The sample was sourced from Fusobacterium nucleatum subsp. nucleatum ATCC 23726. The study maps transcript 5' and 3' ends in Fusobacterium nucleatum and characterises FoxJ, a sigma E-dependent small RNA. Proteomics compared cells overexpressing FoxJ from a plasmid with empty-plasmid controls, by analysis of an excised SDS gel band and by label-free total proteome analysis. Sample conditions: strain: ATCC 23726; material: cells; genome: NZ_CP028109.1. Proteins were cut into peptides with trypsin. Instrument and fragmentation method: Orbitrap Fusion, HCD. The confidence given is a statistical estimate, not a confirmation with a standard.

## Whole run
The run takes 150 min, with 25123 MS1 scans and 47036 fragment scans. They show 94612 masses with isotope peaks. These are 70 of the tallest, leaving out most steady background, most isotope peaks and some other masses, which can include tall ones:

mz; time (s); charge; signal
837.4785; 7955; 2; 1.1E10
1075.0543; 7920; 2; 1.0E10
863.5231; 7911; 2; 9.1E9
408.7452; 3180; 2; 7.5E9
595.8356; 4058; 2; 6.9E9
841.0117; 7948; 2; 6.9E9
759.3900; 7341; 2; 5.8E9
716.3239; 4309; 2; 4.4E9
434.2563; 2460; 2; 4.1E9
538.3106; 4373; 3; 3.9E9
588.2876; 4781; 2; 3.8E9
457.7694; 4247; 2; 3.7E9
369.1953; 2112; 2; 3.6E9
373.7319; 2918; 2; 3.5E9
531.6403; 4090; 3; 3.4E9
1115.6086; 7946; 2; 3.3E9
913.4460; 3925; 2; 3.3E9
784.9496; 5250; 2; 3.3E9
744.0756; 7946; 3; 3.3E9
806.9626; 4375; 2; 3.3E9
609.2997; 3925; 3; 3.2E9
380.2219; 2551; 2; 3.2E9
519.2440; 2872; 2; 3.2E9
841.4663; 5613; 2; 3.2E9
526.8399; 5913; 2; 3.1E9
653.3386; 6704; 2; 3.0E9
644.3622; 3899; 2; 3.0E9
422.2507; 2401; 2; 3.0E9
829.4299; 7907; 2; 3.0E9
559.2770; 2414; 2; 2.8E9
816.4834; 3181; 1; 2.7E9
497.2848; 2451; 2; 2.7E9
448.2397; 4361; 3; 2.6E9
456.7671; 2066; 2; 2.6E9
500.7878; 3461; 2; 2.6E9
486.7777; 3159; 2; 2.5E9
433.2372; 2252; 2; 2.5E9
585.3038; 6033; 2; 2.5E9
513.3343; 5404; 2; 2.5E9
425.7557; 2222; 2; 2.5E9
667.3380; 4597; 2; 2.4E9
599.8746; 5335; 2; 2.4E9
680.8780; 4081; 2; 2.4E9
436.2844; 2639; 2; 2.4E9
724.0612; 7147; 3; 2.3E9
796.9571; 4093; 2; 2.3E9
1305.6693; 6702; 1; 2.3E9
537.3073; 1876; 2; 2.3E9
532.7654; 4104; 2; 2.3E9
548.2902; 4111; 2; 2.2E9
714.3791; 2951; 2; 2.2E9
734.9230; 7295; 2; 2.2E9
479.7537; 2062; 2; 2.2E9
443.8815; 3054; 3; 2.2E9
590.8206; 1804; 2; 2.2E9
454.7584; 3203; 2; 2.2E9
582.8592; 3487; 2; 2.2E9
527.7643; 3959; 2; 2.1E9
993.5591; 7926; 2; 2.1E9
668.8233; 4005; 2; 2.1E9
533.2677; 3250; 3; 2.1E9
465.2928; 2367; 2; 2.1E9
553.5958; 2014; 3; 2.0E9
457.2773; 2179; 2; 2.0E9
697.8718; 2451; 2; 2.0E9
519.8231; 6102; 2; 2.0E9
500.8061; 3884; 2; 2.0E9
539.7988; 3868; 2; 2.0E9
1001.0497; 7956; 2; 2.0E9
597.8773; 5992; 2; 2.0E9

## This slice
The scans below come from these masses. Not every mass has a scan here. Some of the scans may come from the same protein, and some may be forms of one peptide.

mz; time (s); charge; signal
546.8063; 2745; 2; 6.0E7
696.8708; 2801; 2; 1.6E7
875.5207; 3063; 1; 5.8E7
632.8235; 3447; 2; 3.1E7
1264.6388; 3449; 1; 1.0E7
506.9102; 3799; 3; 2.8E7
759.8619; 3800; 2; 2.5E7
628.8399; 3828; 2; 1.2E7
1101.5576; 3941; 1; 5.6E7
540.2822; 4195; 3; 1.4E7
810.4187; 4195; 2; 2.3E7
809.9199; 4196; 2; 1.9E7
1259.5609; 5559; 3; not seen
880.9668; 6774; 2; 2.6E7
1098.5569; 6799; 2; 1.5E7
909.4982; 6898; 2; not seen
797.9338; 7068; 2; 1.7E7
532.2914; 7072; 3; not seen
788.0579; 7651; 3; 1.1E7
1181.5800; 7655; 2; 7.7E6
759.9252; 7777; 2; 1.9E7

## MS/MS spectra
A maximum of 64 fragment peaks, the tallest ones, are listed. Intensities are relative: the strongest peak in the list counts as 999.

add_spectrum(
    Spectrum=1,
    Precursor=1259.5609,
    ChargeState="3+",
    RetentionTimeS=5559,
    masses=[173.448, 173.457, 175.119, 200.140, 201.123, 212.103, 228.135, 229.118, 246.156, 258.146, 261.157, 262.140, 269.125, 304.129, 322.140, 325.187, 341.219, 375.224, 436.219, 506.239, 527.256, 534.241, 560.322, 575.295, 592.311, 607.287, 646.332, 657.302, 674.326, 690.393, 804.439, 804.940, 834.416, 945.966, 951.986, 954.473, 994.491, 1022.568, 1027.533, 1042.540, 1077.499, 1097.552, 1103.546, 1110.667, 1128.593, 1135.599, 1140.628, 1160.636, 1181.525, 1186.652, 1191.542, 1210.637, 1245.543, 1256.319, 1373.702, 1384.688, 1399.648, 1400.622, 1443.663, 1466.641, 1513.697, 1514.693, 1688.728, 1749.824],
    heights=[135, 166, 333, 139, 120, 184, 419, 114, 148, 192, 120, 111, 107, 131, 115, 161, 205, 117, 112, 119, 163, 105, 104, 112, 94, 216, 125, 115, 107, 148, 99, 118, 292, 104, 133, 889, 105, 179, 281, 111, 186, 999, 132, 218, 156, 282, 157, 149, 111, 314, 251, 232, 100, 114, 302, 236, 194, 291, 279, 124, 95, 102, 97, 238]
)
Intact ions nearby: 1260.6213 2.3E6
Matched peaks:
m/z 175.119: y1
m/z 246.156: y2
m/z 506.239: y4
m/z 607.287: y5
m/z 834.416: y7
m/z 1077.499: y10
m/z 1191.542: y11
m/z 1399.648: y13
m/z 1688.728: y16
m/z 1245.543: y24²⁺
m/z 1400.622: y26²⁺
m/z 322.140: b3
m/z 304.129: b3-H2O
m/z 269.125: internal-GPN
m/z 325.187: internal-PNI
Proposed sequence: YGTAAGPNIMYFETGQGSELSSDAHNGADQVTMEAR via the M+1 peak
Assignment confidence: highly likely, 85%
Runners-up: none found
From: Ethanolamine ammonia-lyase large subunit (eutB, D5RF38)

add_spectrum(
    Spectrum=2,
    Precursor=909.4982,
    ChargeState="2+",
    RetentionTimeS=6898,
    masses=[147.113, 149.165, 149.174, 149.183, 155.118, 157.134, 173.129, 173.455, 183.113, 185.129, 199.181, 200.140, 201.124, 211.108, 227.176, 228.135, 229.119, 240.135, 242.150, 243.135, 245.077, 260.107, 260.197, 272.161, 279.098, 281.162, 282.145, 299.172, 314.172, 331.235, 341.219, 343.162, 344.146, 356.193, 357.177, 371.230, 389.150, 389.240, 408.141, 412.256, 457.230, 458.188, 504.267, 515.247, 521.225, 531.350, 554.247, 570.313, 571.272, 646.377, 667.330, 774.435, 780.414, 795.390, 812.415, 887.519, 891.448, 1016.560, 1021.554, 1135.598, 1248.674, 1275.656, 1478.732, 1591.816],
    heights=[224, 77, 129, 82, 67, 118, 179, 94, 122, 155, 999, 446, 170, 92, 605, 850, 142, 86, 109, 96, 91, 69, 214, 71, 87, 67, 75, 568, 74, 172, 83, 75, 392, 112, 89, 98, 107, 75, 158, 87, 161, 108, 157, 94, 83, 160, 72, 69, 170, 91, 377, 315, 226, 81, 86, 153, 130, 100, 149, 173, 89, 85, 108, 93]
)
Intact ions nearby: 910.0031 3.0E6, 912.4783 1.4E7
Matched peaks:
m/z 147.113: y1
m/z 260.197: y2
m/z 389.240: y3
m/z 504.267: y4
m/z 667.330: y5
m/z 780.414: y6
m/z 1021.554: y8
m/z 1135.598: y9
m/z 1248.674: y10
m/z 1478.732: y12
m/z 1591.816: y13
m/z 227.176: b2
m/z 570.313: b5
m/z 371.230: y3-H2O
m/z 891.448: y7-NH3
m/z 199.181: a2
m/z 341.219: internal-LNL
m/z 343.162: internal-DLN
m/z 344.146: internal-IDD
m/z 356.193: internal-NLQ
m/z 408.141: internal-YDE
m/z 457.230: internal-IIDD
m/z 458.188: internal-DDLN
m/z 521.225: internal-IYDE
Proposed sequence: IIIDDLNLQIYDEIK
Assignment confidence: almost certain, 99%
Runners-up: none found
From: Ethanolamine ammonia-lyase large subunit (eutB, D5RF38)

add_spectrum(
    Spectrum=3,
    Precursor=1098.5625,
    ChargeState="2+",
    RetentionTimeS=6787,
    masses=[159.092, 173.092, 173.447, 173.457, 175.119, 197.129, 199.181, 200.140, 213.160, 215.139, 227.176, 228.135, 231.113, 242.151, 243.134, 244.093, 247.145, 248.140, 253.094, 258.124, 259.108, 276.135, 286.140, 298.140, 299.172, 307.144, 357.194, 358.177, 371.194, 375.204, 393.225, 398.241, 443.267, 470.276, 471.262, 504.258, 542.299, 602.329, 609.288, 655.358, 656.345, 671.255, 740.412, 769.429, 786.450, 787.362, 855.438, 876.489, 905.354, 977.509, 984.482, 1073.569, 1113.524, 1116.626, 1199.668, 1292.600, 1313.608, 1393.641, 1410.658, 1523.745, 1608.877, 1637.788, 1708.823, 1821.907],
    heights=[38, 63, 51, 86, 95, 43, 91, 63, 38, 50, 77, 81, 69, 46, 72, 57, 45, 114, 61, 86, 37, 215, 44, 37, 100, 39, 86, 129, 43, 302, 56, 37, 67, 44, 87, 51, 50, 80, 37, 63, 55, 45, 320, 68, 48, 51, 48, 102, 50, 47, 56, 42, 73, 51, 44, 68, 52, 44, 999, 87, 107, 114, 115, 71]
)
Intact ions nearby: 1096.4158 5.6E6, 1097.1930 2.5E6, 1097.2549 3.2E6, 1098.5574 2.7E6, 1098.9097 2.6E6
Matched peaks:
m/z 175.119: y1
m/z 393.225: y3
m/z 740.412: y6
m/z 855.438: y7
m/z 984.482: y8
m/z 1113.524: y9
m/z 1313.608: y11
m/z 1410.658: y12
m/z 1523.745: y13
m/z 1637.788: y14
m/z 1708.823: y15
m/z 1821.907: y16
m/z 276.135: b2
m/z 375.204: b3
m/z 786.450: b7
m/z 1393.641: y12-NH3
m/z 258.124: b2-H2O
m/z 259.108: b2-NH3
m/z 357.194: b3-H2O
m/z 358.177: b3-NH3
m/z 470.276: b4-H2O
m/z 471.262: b4-NH3
m/z 542.299: b5-NH3
m/z 655.358: b6-H2O
m/z 656.345: b6-NH3
m/z 769.429: b7-NH3
m/z 248.140: a2
m/z 200.140: internal-NI-CO
m/z 213.160: internal-VI
m/z 228.135: internal-NI
m/z 247.145: internal-FV
m/z 298.140: internal-PAE
m/z 299.172: internal-IAN
m/z 398.241: internal-VIAN
m/z 671.255: internal-PAEEED
Proposed sequence: QFVIANIPAEEEDYAIAFR
Assignment confidence: highly likely, 90%
Runners-up: none found
From: ABC transporter, substrate-binding protein, family 3 (cjaC, D5RDT5)

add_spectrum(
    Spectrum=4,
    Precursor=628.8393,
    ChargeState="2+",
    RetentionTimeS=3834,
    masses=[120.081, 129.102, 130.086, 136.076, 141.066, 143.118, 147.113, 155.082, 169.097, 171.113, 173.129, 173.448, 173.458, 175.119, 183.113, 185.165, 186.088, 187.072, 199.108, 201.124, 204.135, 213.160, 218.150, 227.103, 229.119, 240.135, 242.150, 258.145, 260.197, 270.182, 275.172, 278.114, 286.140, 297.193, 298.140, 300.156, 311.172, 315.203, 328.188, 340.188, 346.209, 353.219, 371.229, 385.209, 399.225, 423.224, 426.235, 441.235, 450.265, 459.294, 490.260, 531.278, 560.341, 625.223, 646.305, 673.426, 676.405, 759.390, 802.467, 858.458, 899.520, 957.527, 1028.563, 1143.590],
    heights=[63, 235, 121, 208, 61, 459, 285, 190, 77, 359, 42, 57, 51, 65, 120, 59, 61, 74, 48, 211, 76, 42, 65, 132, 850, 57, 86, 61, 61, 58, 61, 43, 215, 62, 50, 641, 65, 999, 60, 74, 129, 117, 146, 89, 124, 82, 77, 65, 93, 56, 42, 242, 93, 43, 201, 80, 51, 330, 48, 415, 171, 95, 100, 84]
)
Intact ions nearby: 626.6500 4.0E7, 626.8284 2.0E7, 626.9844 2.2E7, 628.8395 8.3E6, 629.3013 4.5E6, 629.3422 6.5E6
Matched peaks:
m/z 147.113: y1
m/z 218.150: y2
m/z 315.203: y3
m/z 531.278: y5
m/z 646.305: y6
m/z 759.390: y7
m/z 858.458: y8
m/z 957.527: y9
m/z 1028.563: y10
m/z 1143.590: y11
m/z 229.119: b2
m/z 300.156: b3
m/z 399.225: b4
m/z 129.102: y1-H2O
m/z 130.086: y1-NH3
m/z 297.193: y3-H2O
m/z 426.235: y4-H2O
m/z 201.124: a2
m/z 371.229: a4
m/z 169.097: internal-PA
m/z 185.165: internal-VL-CO
m/z 187.072: internal-DA
m/z 199.108: internal-EP-CO
m/z 213.160: internal-VL
m/z 227.103: internal-EP
m/z 270.182: internal-AVV
m/z 286.140: internal-DAV
m/z 298.140: internal-EPA
m/z 328.188: internal-VLD
m/z 385.209: internal-DAVV
Proposed sequence: IDAVVLDSEPAK
Assignment confidence: almost certain, 99%
Runners-up: none found
From: ABC transporter, substrate-binding protein, family 3 (cjaC, D5RDT5)
Another precursor seems to contribute: AVANPELTIAAGK (2+), giving b2 171.113, y2 204.135, b3 242.150, y3 275.172, y4 346.209, y5 459.294, y6 560.341, y7 673.426, y8 802.467, y9 899.520

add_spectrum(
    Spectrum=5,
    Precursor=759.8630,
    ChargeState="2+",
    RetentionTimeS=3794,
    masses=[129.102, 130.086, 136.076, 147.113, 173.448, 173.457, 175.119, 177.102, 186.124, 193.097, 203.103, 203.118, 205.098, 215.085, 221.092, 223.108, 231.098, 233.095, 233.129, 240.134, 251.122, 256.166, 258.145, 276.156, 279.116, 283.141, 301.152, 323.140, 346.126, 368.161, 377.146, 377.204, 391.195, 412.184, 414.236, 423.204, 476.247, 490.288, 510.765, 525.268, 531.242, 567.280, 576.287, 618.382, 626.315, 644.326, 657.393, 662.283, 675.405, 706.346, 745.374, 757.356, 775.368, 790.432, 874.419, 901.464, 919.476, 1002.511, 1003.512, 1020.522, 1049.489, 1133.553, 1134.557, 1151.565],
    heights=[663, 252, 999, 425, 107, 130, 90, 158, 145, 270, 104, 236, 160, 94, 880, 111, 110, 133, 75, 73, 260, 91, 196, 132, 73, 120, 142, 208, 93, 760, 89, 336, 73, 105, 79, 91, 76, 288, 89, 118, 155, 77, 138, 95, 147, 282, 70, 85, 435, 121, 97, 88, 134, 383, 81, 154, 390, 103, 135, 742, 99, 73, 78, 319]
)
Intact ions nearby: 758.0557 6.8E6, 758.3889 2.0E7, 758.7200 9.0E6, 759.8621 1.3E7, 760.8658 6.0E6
Matched peaks:
m/z 147.113: y1
m/z 276.156: y2
m/z 377.204: y3
m/z 490.288: y4
m/z 618.382: y5
m/z 675.405: y6
m/z 790.432: y7
m/z 919.476: y8
m/z 1020.522: y9
m/z 510.765: y9²⁺
m/z 1151.565: y10
m/z 576.287: y10²⁺
m/z 221.092: b2
m/z 368.161: b3
m/z 129.102: y1-H2O
m/z 130.086: y1-NH3
m/z 258.145: y2-H2O
m/z 657.393: y6-H2O
m/z 901.464: y8-H2O
m/z 1002.511: y9-H2O
m/z 1133.553: y10-H2O
m/z 567.280: y10-H2O²⁺
m/z 193.097: a2
m/z 177.102: internal-GF-CO
m/z 186.124: internal-GK
m/z 203.103: internal-TE-CO
m/z 205.098: internal-GF
m/z 215.085: internal-MT-H2O
m/z 231.098: internal-TE
m/z 233.095: internal-MT
m/z 251.122: internal-FM-CO
m/z 279.116: internal-FM
m/z 301.152: internal-DGK
m/z 346.126: internal-TED
m/z 414.236: internal-DGKL
m/z 136.076: immonium Y
m/z 1134.557: y10-H2O 13C
Proposed sequence: YGFMTEDGKLTEK
Assignment confidence: almost certain, 99%
Runners-up: none found
From: Ethanolamine ammonia-lyase large subunit (eutB, D5RF38)

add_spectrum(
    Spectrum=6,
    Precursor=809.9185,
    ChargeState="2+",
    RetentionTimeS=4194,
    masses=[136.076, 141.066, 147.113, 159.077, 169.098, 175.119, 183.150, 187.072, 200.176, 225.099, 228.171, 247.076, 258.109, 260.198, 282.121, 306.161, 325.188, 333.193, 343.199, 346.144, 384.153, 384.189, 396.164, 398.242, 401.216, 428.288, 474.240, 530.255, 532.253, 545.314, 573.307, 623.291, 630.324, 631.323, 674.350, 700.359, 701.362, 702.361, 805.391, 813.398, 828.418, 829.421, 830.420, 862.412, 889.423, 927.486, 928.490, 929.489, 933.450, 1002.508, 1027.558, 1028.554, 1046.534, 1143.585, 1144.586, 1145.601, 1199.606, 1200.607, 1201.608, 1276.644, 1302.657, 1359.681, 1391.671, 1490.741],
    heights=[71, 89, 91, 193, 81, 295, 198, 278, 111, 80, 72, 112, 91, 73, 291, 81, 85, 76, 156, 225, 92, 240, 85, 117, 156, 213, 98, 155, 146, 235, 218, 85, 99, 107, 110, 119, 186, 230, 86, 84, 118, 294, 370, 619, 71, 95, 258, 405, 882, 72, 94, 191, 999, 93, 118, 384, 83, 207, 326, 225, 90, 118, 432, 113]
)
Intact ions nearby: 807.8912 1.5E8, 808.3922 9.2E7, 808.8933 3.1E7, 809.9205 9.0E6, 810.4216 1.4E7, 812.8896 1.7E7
Matched peaks:
m/z 175.119: y1
m/z 401.216: y3
m/z 674.350: y6
m/z 805.391: y7
m/z 862.412: y8
m/z 933.450: y9
m/z 1145.601: y11
m/z 1276.644: y12
m/z 1391.671: y13
m/z 1490.741: y14
m/z 228.171: b2
m/z 343.199: b3
m/z 474.240: b4
m/z 573.307: b5
m/z 1046.534: b10
m/z 384.189: y3-NH3
m/z 325.188: b3-H2O
m/z 927.486: b9-H2O
m/z 1200.607: b12-H2O
m/z 1201.608: b12-NH3
m/z 200.176: a2
m/z 545.314: a5
m/z 247.076: internal-DM
m/z 346.144: internal-VDM
Proposed sequence: KVDMVIAGMTATPER
Assignment confidence: almost certain, 99%
Runners-up: none found
From: ABC transporter, substrate-binding protein, family 3 (cjaC, D5RDT5)

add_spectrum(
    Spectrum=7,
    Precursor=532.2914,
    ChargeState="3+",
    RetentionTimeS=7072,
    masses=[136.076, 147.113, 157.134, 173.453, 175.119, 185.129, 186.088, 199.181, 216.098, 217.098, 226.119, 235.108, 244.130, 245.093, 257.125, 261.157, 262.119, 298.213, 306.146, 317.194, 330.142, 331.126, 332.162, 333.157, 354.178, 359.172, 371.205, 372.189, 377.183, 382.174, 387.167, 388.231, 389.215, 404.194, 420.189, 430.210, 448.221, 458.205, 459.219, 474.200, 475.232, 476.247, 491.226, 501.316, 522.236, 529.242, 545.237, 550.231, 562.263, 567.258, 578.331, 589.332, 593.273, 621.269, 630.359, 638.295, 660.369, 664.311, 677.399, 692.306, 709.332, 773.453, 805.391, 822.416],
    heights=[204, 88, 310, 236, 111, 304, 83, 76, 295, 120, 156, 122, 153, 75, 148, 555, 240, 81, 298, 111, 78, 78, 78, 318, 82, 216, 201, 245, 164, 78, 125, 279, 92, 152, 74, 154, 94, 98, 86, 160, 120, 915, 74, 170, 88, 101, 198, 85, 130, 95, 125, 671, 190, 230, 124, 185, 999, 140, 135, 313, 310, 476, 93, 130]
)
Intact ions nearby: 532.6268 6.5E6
Matched peaks:
m/z 147.113: y1
m/z 261.157: y2
m/z 389.215: y3
m/z 476.247: y4
m/z 589.332: y5
m/z 660.369: y6
m/z 773.453: y7
m/z 262.119: b2
m/z 333.157: b3
m/z 404.194: b4
m/z 567.258: b5
m/z 638.295: b6
m/z 709.332: b7
m/z 822.416: b8
m/z 244.130: y2-NH3
m/z 371.205: y3-H2O
m/z 372.189: y3-NH3
m/z 459.219: y4-NH3
m/z 245.093: b2-NH3
m/z 387.167: b4-NH3
m/z 550.231: b5-NH3
m/z 621.269: b6-NH3
m/z 692.306: b7-NH3
m/z 805.391: b8-NH3
m/z 157.134: internal-AI-CO
m/z 185.129: internal-AI
m/z 186.088: internal-NA
m/z 216.098: internal-SQ
m/z 235.108: internal-AY
m/z 257.125: internal-NAA
m/z 298.213: internal-AIL
m/z 306.146: internal-AAY
m/z 330.142: internal-SQN
m/z 377.183: internal-AAYA
m/z 420.189: internal-NAAY
m/z 136.076: immonium Y
Proposed sequence: FNAAYAAILALSQNK
Assignment confidence: almost certain, 98%
Runners-up: none found
From: ABC transporter, substrate-binding protein, family 3 (cjaC, D5RDT5)

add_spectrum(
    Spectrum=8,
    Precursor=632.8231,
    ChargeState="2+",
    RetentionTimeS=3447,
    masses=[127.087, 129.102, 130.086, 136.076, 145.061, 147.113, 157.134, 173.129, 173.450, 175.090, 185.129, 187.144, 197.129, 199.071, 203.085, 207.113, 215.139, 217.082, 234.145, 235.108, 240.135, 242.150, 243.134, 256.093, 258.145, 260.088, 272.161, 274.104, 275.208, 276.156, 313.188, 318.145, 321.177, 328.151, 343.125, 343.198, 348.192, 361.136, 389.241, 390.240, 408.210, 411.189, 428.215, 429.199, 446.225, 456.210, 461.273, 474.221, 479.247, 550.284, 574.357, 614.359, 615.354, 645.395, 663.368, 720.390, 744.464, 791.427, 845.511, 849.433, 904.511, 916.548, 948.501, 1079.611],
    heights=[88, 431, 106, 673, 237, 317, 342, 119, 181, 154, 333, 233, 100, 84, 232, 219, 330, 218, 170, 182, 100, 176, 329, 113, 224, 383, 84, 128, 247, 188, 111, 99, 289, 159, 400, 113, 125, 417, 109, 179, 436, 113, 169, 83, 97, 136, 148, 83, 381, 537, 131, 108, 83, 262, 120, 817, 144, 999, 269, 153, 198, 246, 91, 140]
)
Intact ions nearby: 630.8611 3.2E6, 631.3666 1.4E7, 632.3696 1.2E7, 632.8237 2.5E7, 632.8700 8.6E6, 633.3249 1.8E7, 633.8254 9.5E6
Matched peaks:
m/z 147.113: y1
m/z 234.145: y2
m/z 321.177: y3
m/z 408.210: y4
m/z 479.247: y5
m/z 550.284: y6
m/z 663.368: y7
m/z 720.390: y8
m/z 791.427: y9
m/z 904.511: y10
m/z 145.061: b2
m/z 260.088: b3
m/z 361.136: b4
m/z 474.221: b5
m/z 129.102: y1-H2O
m/z 130.086: y1-NH3
m/z 343.125: b4-H2O
m/z 456.210: b5-H2O
m/z 446.225: a5
m/z 157.134: internal-LA-CO
m/z 185.129: internal-LA
m/z 187.144: internal-TL-CO
m/z 197.129: internal-TL-H2O
m/z 199.071: internal-DT-H2O
m/z 215.139: internal-TL
m/z 217.082: internal-DT
m/z 242.150: internal-LAG
m/z 256.093: internal-GDT-H2O
m/z 274.104: internal-GDT
m/z 313.188: internal-AGIA
m/z 343.198: internal-TLAG
Proposed sequence: SGDTLAGIAASSSK
Assignment confidence: almost certain, 99%
Runners-up: none found
From: Ethanolamine ammonia-lyase large subunit (eutB, D5RF38)

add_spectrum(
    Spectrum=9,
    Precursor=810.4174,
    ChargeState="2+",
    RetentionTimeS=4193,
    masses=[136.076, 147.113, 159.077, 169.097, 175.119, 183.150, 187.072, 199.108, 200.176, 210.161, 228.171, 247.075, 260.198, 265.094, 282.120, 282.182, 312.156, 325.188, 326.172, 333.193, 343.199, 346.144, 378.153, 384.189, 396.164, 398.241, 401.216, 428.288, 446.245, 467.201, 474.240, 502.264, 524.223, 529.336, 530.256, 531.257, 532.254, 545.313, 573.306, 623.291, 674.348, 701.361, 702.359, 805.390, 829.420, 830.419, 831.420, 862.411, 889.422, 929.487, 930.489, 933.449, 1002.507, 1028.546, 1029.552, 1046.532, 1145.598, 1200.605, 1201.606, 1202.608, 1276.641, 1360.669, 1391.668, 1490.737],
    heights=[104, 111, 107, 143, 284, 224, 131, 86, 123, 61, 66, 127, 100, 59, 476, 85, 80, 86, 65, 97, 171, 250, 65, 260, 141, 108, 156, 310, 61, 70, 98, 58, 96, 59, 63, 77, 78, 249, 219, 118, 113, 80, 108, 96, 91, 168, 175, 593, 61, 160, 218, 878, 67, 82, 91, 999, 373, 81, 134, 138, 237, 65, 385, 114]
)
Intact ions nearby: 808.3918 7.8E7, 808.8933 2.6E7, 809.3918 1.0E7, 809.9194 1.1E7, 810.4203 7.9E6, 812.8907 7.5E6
Matched peaks:
m/z 175.119: y1
m/z 401.216: y3
m/z 502.264: y4
m/z 674.348: y6
m/z 805.390: y7
m/z 862.411: y8
m/z 933.449: y9
m/z 1145.598: y11
m/z 1276.641: y12
m/z 1391.668: y13
m/z 1490.737: y14
m/z 228.171: b2
m/z 343.199: b3
m/z 474.240: b4
m/z 573.306: b5
m/z 1046.532: b10
m/z 384.189: y3-NH3
m/z 210.161: b2-H2O
m/z 325.188: b3-H2O
m/z 326.172: b3-NH3
m/z 1200.605: b12-H2O
m/z 1201.606: b12-NH3
m/z 200.176: a2
m/z 446.245: a4
m/z 545.313: a5
m/z 199.108: internal-TP
m/z 247.075: internal-DM
m/z 346.144: internal-VDM
m/z 1202.608: b12-NH3 13C
Proposed sequence: KVDMVIAGMTATPER via the M+1 peak
Assignment confidence: almost certain, 99%
Runners-up: none found
From: ABC transporter, substrate-binding protein, family 3 (cjaC, D5RDT5)

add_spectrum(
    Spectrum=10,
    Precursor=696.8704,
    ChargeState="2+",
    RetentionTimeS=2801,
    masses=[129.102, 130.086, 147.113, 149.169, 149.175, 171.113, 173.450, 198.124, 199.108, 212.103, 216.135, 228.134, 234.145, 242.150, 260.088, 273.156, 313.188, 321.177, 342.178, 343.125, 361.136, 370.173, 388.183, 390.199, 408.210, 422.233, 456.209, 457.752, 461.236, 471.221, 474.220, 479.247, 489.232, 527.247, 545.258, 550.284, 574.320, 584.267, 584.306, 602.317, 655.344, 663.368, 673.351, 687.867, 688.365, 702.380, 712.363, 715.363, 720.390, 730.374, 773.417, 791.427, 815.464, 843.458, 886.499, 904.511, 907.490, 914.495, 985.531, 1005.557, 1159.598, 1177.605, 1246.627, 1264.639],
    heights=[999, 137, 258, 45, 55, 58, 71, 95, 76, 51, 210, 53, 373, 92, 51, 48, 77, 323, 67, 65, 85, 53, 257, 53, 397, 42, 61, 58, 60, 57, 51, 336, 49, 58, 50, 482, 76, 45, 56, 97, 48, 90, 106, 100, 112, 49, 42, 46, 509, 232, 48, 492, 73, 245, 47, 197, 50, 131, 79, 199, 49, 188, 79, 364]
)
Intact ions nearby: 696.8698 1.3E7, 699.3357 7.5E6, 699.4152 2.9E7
Against scan 8, this peptide measures about 128.09 Da heavier. Recurring here: that scan's y3, y4, y5, y6, y7, y8, y9 and y10. Moved by the same mass: that scan's b2 to 273.156 (b3 here), b3 to 388.183 (b4 here), b4 to 489.232 (b5 here), b5 to 602.317 (b6 here).
Matched peaks:
m/z 147.113: y1
m/z 234.145: y2
m/z 321.177: y3
m/z 408.210: y4
m/z 479.247: y5
m/z 550.284: y6
m/z 663.368: y7
m/z 720.390: y8
m/z 791.427: y9
m/z 904.511: y10
m/z 1005.557: y11
m/z 1177.605: y13
m/z 1264.639: y14
m/z 216.135: b2
m/z 273.156: b3
m/z 388.183: b4
m/z 489.232: b5
m/z 602.317: b6
m/z 673.351: b7
m/z 730.374: b8
m/z 843.458: b9
m/z 422.233: b9²⁺
m/z 914.495: b10
m/z 457.752: b10²⁺
m/z 985.531: b11
m/z 1159.598: b13
m/z 1246.627: b14
m/z 129.102: y1-H2O
m/z 130.086: y1-NH3
m/z 390.199: y4-H2O
m/z 461.236: y5-H2O
m/z 702.380: y8-H2O
m/z 773.417: y9-H2O
m/z 886.499: y10-H2O
m/z 198.124: b2-H2O
m/z 199.108: b2-NH3
m/z 370.173: b4-H2O
m/z 471.221: b5-H2O
m/z 584.306: b6-H2O
m/z 655.344: b7-H2O
m/z 712.363: b8-H2O
m/z 574.320: a6
m/z 815.464: a9
m/z 687.867: prec-H2O²⁺
m/z 688.365: prec-NH3²⁺
m/z 171.113: internal-GI
m/z 242.150: internal-LAG
m/z 260.088: internal-SGD
m/z 313.188: internal-AGIA
m/z 361.136: internal-SGDT
Proposed sequence: KSGDTLAGIAASSSK
Assignment confidence: almost certain, 99%
Runners-up: none found
From: Ethanolamine ammonia-lyase large subunit (eutB, D5RF38)

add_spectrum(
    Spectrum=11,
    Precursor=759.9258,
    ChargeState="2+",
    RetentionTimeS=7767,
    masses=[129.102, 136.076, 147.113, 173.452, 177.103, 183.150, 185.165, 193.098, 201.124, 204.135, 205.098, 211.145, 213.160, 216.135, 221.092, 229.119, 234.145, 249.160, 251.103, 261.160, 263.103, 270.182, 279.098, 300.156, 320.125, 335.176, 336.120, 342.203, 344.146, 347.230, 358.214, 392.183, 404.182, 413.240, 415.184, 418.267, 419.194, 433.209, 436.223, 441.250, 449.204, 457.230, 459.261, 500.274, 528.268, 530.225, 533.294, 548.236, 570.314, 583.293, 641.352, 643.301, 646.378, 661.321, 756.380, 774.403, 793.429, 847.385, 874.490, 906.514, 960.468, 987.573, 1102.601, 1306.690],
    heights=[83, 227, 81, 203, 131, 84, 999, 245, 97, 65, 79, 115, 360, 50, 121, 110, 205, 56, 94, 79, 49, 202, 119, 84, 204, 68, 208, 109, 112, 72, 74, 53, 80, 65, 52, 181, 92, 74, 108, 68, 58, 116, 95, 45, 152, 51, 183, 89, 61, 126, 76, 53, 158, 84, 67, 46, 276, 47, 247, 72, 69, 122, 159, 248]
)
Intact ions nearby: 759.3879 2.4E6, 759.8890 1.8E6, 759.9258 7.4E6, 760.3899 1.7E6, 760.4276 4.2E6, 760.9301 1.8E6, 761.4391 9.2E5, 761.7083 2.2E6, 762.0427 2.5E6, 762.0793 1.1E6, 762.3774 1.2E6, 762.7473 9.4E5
Matched peaks:
m/z 147.113: y1
m/z 234.145: y2
m/z 347.230: y3
m/z 418.267: y4
m/z 533.294: y5
m/z 646.378: y6
m/z 874.490: y8
m/z 987.573: y9
m/z 1102.601: y10
m/z 1306.690: y12
m/z 213.160: b2
m/z 270.182: b3
m/z 129.102: y1-H2O
m/z 216.135: y2-H2O
m/z 185.165: a2
m/z 300.156: internal-LDA
m/z 320.125: internal-GFD
m/z 342.203: internal-IDL
m/z 344.146: internal-DID
m/z 413.240: internal-LLDA
m/z 419.194: internal-VGFD
m/z 433.209: internal-GFDI
m/z 457.230: internal-DIDL
Proposed sequence: IVGFDIDLLDAISK
Assignment confidence: almost certain, 99%
Runners-up: none found
From: ABC transporter, substrate-binding protein, family 3 (cjaC, D5RDT5)

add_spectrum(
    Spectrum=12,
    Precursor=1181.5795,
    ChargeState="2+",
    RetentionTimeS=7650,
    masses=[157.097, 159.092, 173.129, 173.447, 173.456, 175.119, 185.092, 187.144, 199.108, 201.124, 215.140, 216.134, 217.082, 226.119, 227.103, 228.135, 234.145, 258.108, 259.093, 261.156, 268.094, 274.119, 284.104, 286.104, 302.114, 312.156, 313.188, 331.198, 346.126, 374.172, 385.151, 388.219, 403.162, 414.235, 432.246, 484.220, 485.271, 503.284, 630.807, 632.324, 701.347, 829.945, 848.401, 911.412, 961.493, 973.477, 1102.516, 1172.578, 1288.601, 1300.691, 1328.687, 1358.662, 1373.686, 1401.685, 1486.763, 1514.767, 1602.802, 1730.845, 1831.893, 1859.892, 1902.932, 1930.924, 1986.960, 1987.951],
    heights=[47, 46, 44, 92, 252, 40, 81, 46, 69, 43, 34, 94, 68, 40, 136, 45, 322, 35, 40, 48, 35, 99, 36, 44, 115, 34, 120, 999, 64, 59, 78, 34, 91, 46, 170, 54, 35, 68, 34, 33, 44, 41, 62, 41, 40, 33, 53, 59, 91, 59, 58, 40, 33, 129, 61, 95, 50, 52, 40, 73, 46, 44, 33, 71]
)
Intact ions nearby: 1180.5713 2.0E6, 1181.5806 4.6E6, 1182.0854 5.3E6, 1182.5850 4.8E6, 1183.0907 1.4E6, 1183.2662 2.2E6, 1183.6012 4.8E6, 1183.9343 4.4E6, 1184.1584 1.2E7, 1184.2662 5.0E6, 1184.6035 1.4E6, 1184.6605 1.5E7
Matched peaks:
m/z 234.145: y2
m/z 331.198: y3
m/z 432.246: y4
m/z 503.284: y5
m/z 632.324: y6
m/z 848.401: y8
m/z 961.493: y9
m/z 829.945: y14²⁺
m/z 302.114: b2
m/z 403.162: b3
m/z 973.477: b8
m/z 1102.516: b9
m/z 1288.601: b10
m/z 1401.685: b11
m/z 701.347: b11²⁺
m/z 1514.767: b12
m/z 1730.845: b14
m/z 1859.892: b15
m/z 1930.924: b16
m/z 216.134: y2-H2O
m/z 313.188: y3-H2O
m/z 414.235: y4-H2O
m/z 485.271: y5-H2O
m/z 284.104: b2-H2O
m/z 385.151: b3-H2O
m/z 484.220: b4-H2O
m/z 274.119: a2
m/z 1373.686: a11
m/z 1831.893: a15
m/z 1902.932: a16
m/z 1172.578: prec-H2O²⁺
m/z 157.097: internal-PS-CO
m/z 173.129: internal-TV-CO
m/z 185.092: internal-PS
m/z 199.108: internal-TP
m/z 201.124: internal-TV
m/z 217.082: internal-SE
m/z 259.093: internal-EE
m/z 346.126: internal-SEE
m/z 159.092: immonium W
Proposed sequence: DWTVSDLREWLLSEEATPSK
Assignment confidence: almost certain, 99%
Runners-up: none found
From: Ethanolamine ammonia-lyase large subunit (eutB, D5RF38)

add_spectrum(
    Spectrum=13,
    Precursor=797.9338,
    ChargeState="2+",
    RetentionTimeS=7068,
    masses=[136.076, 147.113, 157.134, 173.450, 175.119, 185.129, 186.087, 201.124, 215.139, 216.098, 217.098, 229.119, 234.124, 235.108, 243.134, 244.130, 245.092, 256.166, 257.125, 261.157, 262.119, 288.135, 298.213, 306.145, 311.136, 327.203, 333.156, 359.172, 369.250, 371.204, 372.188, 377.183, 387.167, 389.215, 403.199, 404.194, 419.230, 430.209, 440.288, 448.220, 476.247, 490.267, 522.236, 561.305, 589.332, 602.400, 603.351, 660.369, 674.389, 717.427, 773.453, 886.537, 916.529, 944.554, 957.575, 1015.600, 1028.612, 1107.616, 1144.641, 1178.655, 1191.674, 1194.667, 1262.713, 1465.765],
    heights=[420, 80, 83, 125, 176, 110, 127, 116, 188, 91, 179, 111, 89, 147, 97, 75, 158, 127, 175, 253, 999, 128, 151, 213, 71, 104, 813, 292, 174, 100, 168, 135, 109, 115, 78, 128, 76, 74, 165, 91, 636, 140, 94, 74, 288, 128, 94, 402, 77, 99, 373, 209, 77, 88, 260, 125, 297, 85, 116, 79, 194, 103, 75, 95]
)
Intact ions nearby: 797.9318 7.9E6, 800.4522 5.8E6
Same neutral mass as scan 7, in a different charge state and at about the same time. Shared peaks include scan 7's b4, y1, y2, y3, y4, y5, y6 and y7.
Matched peaks:
m/z 147.113: y1
m/z 261.157: y2
m/z 389.215: y3
m/z 476.247: y4
m/z 589.332: y5
m/z 660.369: y6
m/z 773.453: y7
m/z 886.537: y8
m/z 957.575: y9
m/z 1028.612: y10
m/z 1191.674: y11
m/z 1262.713: y12
m/z 262.119: b2
m/z 333.156: b3
m/z 404.194: b4
m/z 244.130: y2-NH3
m/z 371.204: y3-H2O
m/z 372.188: y3-NH3
m/z 245.092: b2-NH3
m/z 387.167: b4-NH3
m/z 234.124: a2
m/z 157.134: internal-AI-CO
m/z 185.129: internal-AI
m/z 186.087: internal-NA
m/z 201.124: internal-LS
m/z 216.098: internal-SQ
m/z 235.108: internal-AY
m/z 256.166: internal-AAI
m/z 257.125: internal-NAA
m/z 298.213: internal-AIL
m/z 306.145: internal-AAY
m/z 369.250: internal-AAIL
m/z 377.183: internal-AAYA
m/z 419.230: internal-YAAI
m/z 136.076: immonium Y
Proposed sequence: FNAAYAAILALSQNK
Assignment confidence: almost certain, 99%
Runners-up: none found
From: ABC transporter, substrate-binding protein, family 3 (cjaC, D5RDT5)

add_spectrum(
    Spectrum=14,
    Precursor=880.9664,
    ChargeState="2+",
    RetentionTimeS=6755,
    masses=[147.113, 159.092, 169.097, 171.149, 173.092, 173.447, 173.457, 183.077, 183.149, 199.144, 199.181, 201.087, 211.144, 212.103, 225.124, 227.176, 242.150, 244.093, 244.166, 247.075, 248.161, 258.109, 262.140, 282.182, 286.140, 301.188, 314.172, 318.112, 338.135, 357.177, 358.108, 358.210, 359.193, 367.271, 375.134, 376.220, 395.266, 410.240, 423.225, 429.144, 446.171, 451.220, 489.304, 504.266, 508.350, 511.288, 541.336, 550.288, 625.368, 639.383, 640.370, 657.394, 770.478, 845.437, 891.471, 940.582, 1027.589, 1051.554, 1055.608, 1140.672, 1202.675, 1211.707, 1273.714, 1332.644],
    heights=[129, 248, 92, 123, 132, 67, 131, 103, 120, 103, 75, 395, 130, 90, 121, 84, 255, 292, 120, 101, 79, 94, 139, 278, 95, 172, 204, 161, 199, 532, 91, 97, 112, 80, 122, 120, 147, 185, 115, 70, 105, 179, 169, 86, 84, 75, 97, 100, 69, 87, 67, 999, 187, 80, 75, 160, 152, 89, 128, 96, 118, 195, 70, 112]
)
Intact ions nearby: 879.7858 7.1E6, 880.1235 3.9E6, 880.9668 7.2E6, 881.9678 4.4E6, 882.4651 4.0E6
Matched peaks:
m/z 147.113: y1
m/z 248.161: y2
m/z 376.220: y3
m/z 489.304: y4
m/z 657.394: y6
m/z 770.478: y7
m/z 940.582: y9
m/z 1055.608: y10
m/z 1202.675: y11
m/z 1273.714: y12
m/z 242.150: b2
m/z 357.177: b3
m/z 358.210: y3-H2O
m/z 359.193: y3-NH3
m/z 639.383: y6-H2O
m/z 640.370: y6-NH3
m/z 225.124: b2-NH3
m/z 282.182: internal-LPA
m/z 286.140: internal-DGL
m/z 318.112: internal-DMA
m/z 375.134: internal-QDM
m/z 395.266: internal-LLPA
m/z 410.240: internal-PALQ
m/z 446.171: internal-QDMA
m/z 511.288: internal-PALQT
Proposed sequence: IQDMAFDGLLPALQTK
Assignment confidence: almost certain, 99%
Runners-up: none found
From: ABC transporter, substrate-binding protein, family 3 (cjaC, D5RDT5)

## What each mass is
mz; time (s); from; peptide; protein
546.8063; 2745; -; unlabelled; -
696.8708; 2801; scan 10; KSGDTLAGIAASSSK; eutB
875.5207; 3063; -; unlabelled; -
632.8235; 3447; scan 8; SGDTLAGIAASSSK; eutB
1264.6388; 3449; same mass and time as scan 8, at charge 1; SGDTLAGIAASSSK; eutB
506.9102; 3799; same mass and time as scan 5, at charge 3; YGFMTEDGKLTEK; eutB
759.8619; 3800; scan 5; YGFMTEDGKLTEK; eutB
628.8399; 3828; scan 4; IDAVVLDSEPAK; cjaC
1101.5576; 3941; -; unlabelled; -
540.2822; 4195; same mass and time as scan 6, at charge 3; KVDMVIAGMTATPER; cjaC
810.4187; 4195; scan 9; KVDMVIAGMTATPER via the M+1 peak; cjaC
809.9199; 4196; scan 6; KVDMVIAGMTATPER; cjaC
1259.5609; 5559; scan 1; YGTAAGPNIMYFETGQGSELSSDAHNGADQVTMEAR via the M+1 peak; eutB
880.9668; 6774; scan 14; IQDMAFDGLLPALQTK; cjaC
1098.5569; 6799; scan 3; QFVIANIPAEEEDYAIAFR; cjaC
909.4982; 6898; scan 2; IIIDDLNLQIYDEIK; eutB
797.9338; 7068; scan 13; FNAAYAAILALSQNK; cjaC
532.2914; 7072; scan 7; FNAAYAAILALSQNK; cjaC
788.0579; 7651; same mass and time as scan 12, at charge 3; DWTVSDLREWLLSEEATPSK; eutB
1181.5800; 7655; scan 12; DWTVSDLREWLLSEEATPSK; eutB
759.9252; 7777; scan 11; IVGFDIDLLDAISK; cjaC

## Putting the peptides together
- Scans 1, 2, 5, 8, 10 and 12: 6 peptides of Ethanolamine ammonia-lyase large subunit (eutB, D5RF38). These scans cover residues 4-18, 51-85, 251-286 and 410-422 of its 431 residues.
- Scans 3, 4, 6, 7, 9, 11, 13 and 14: 6 peptides of ABC transporter, substrate-binding protein, family 3 (cjaC, D5RDT5). These scans cover residues 47-60, 68-98, 158-184 and 192-210 of its 242 residues.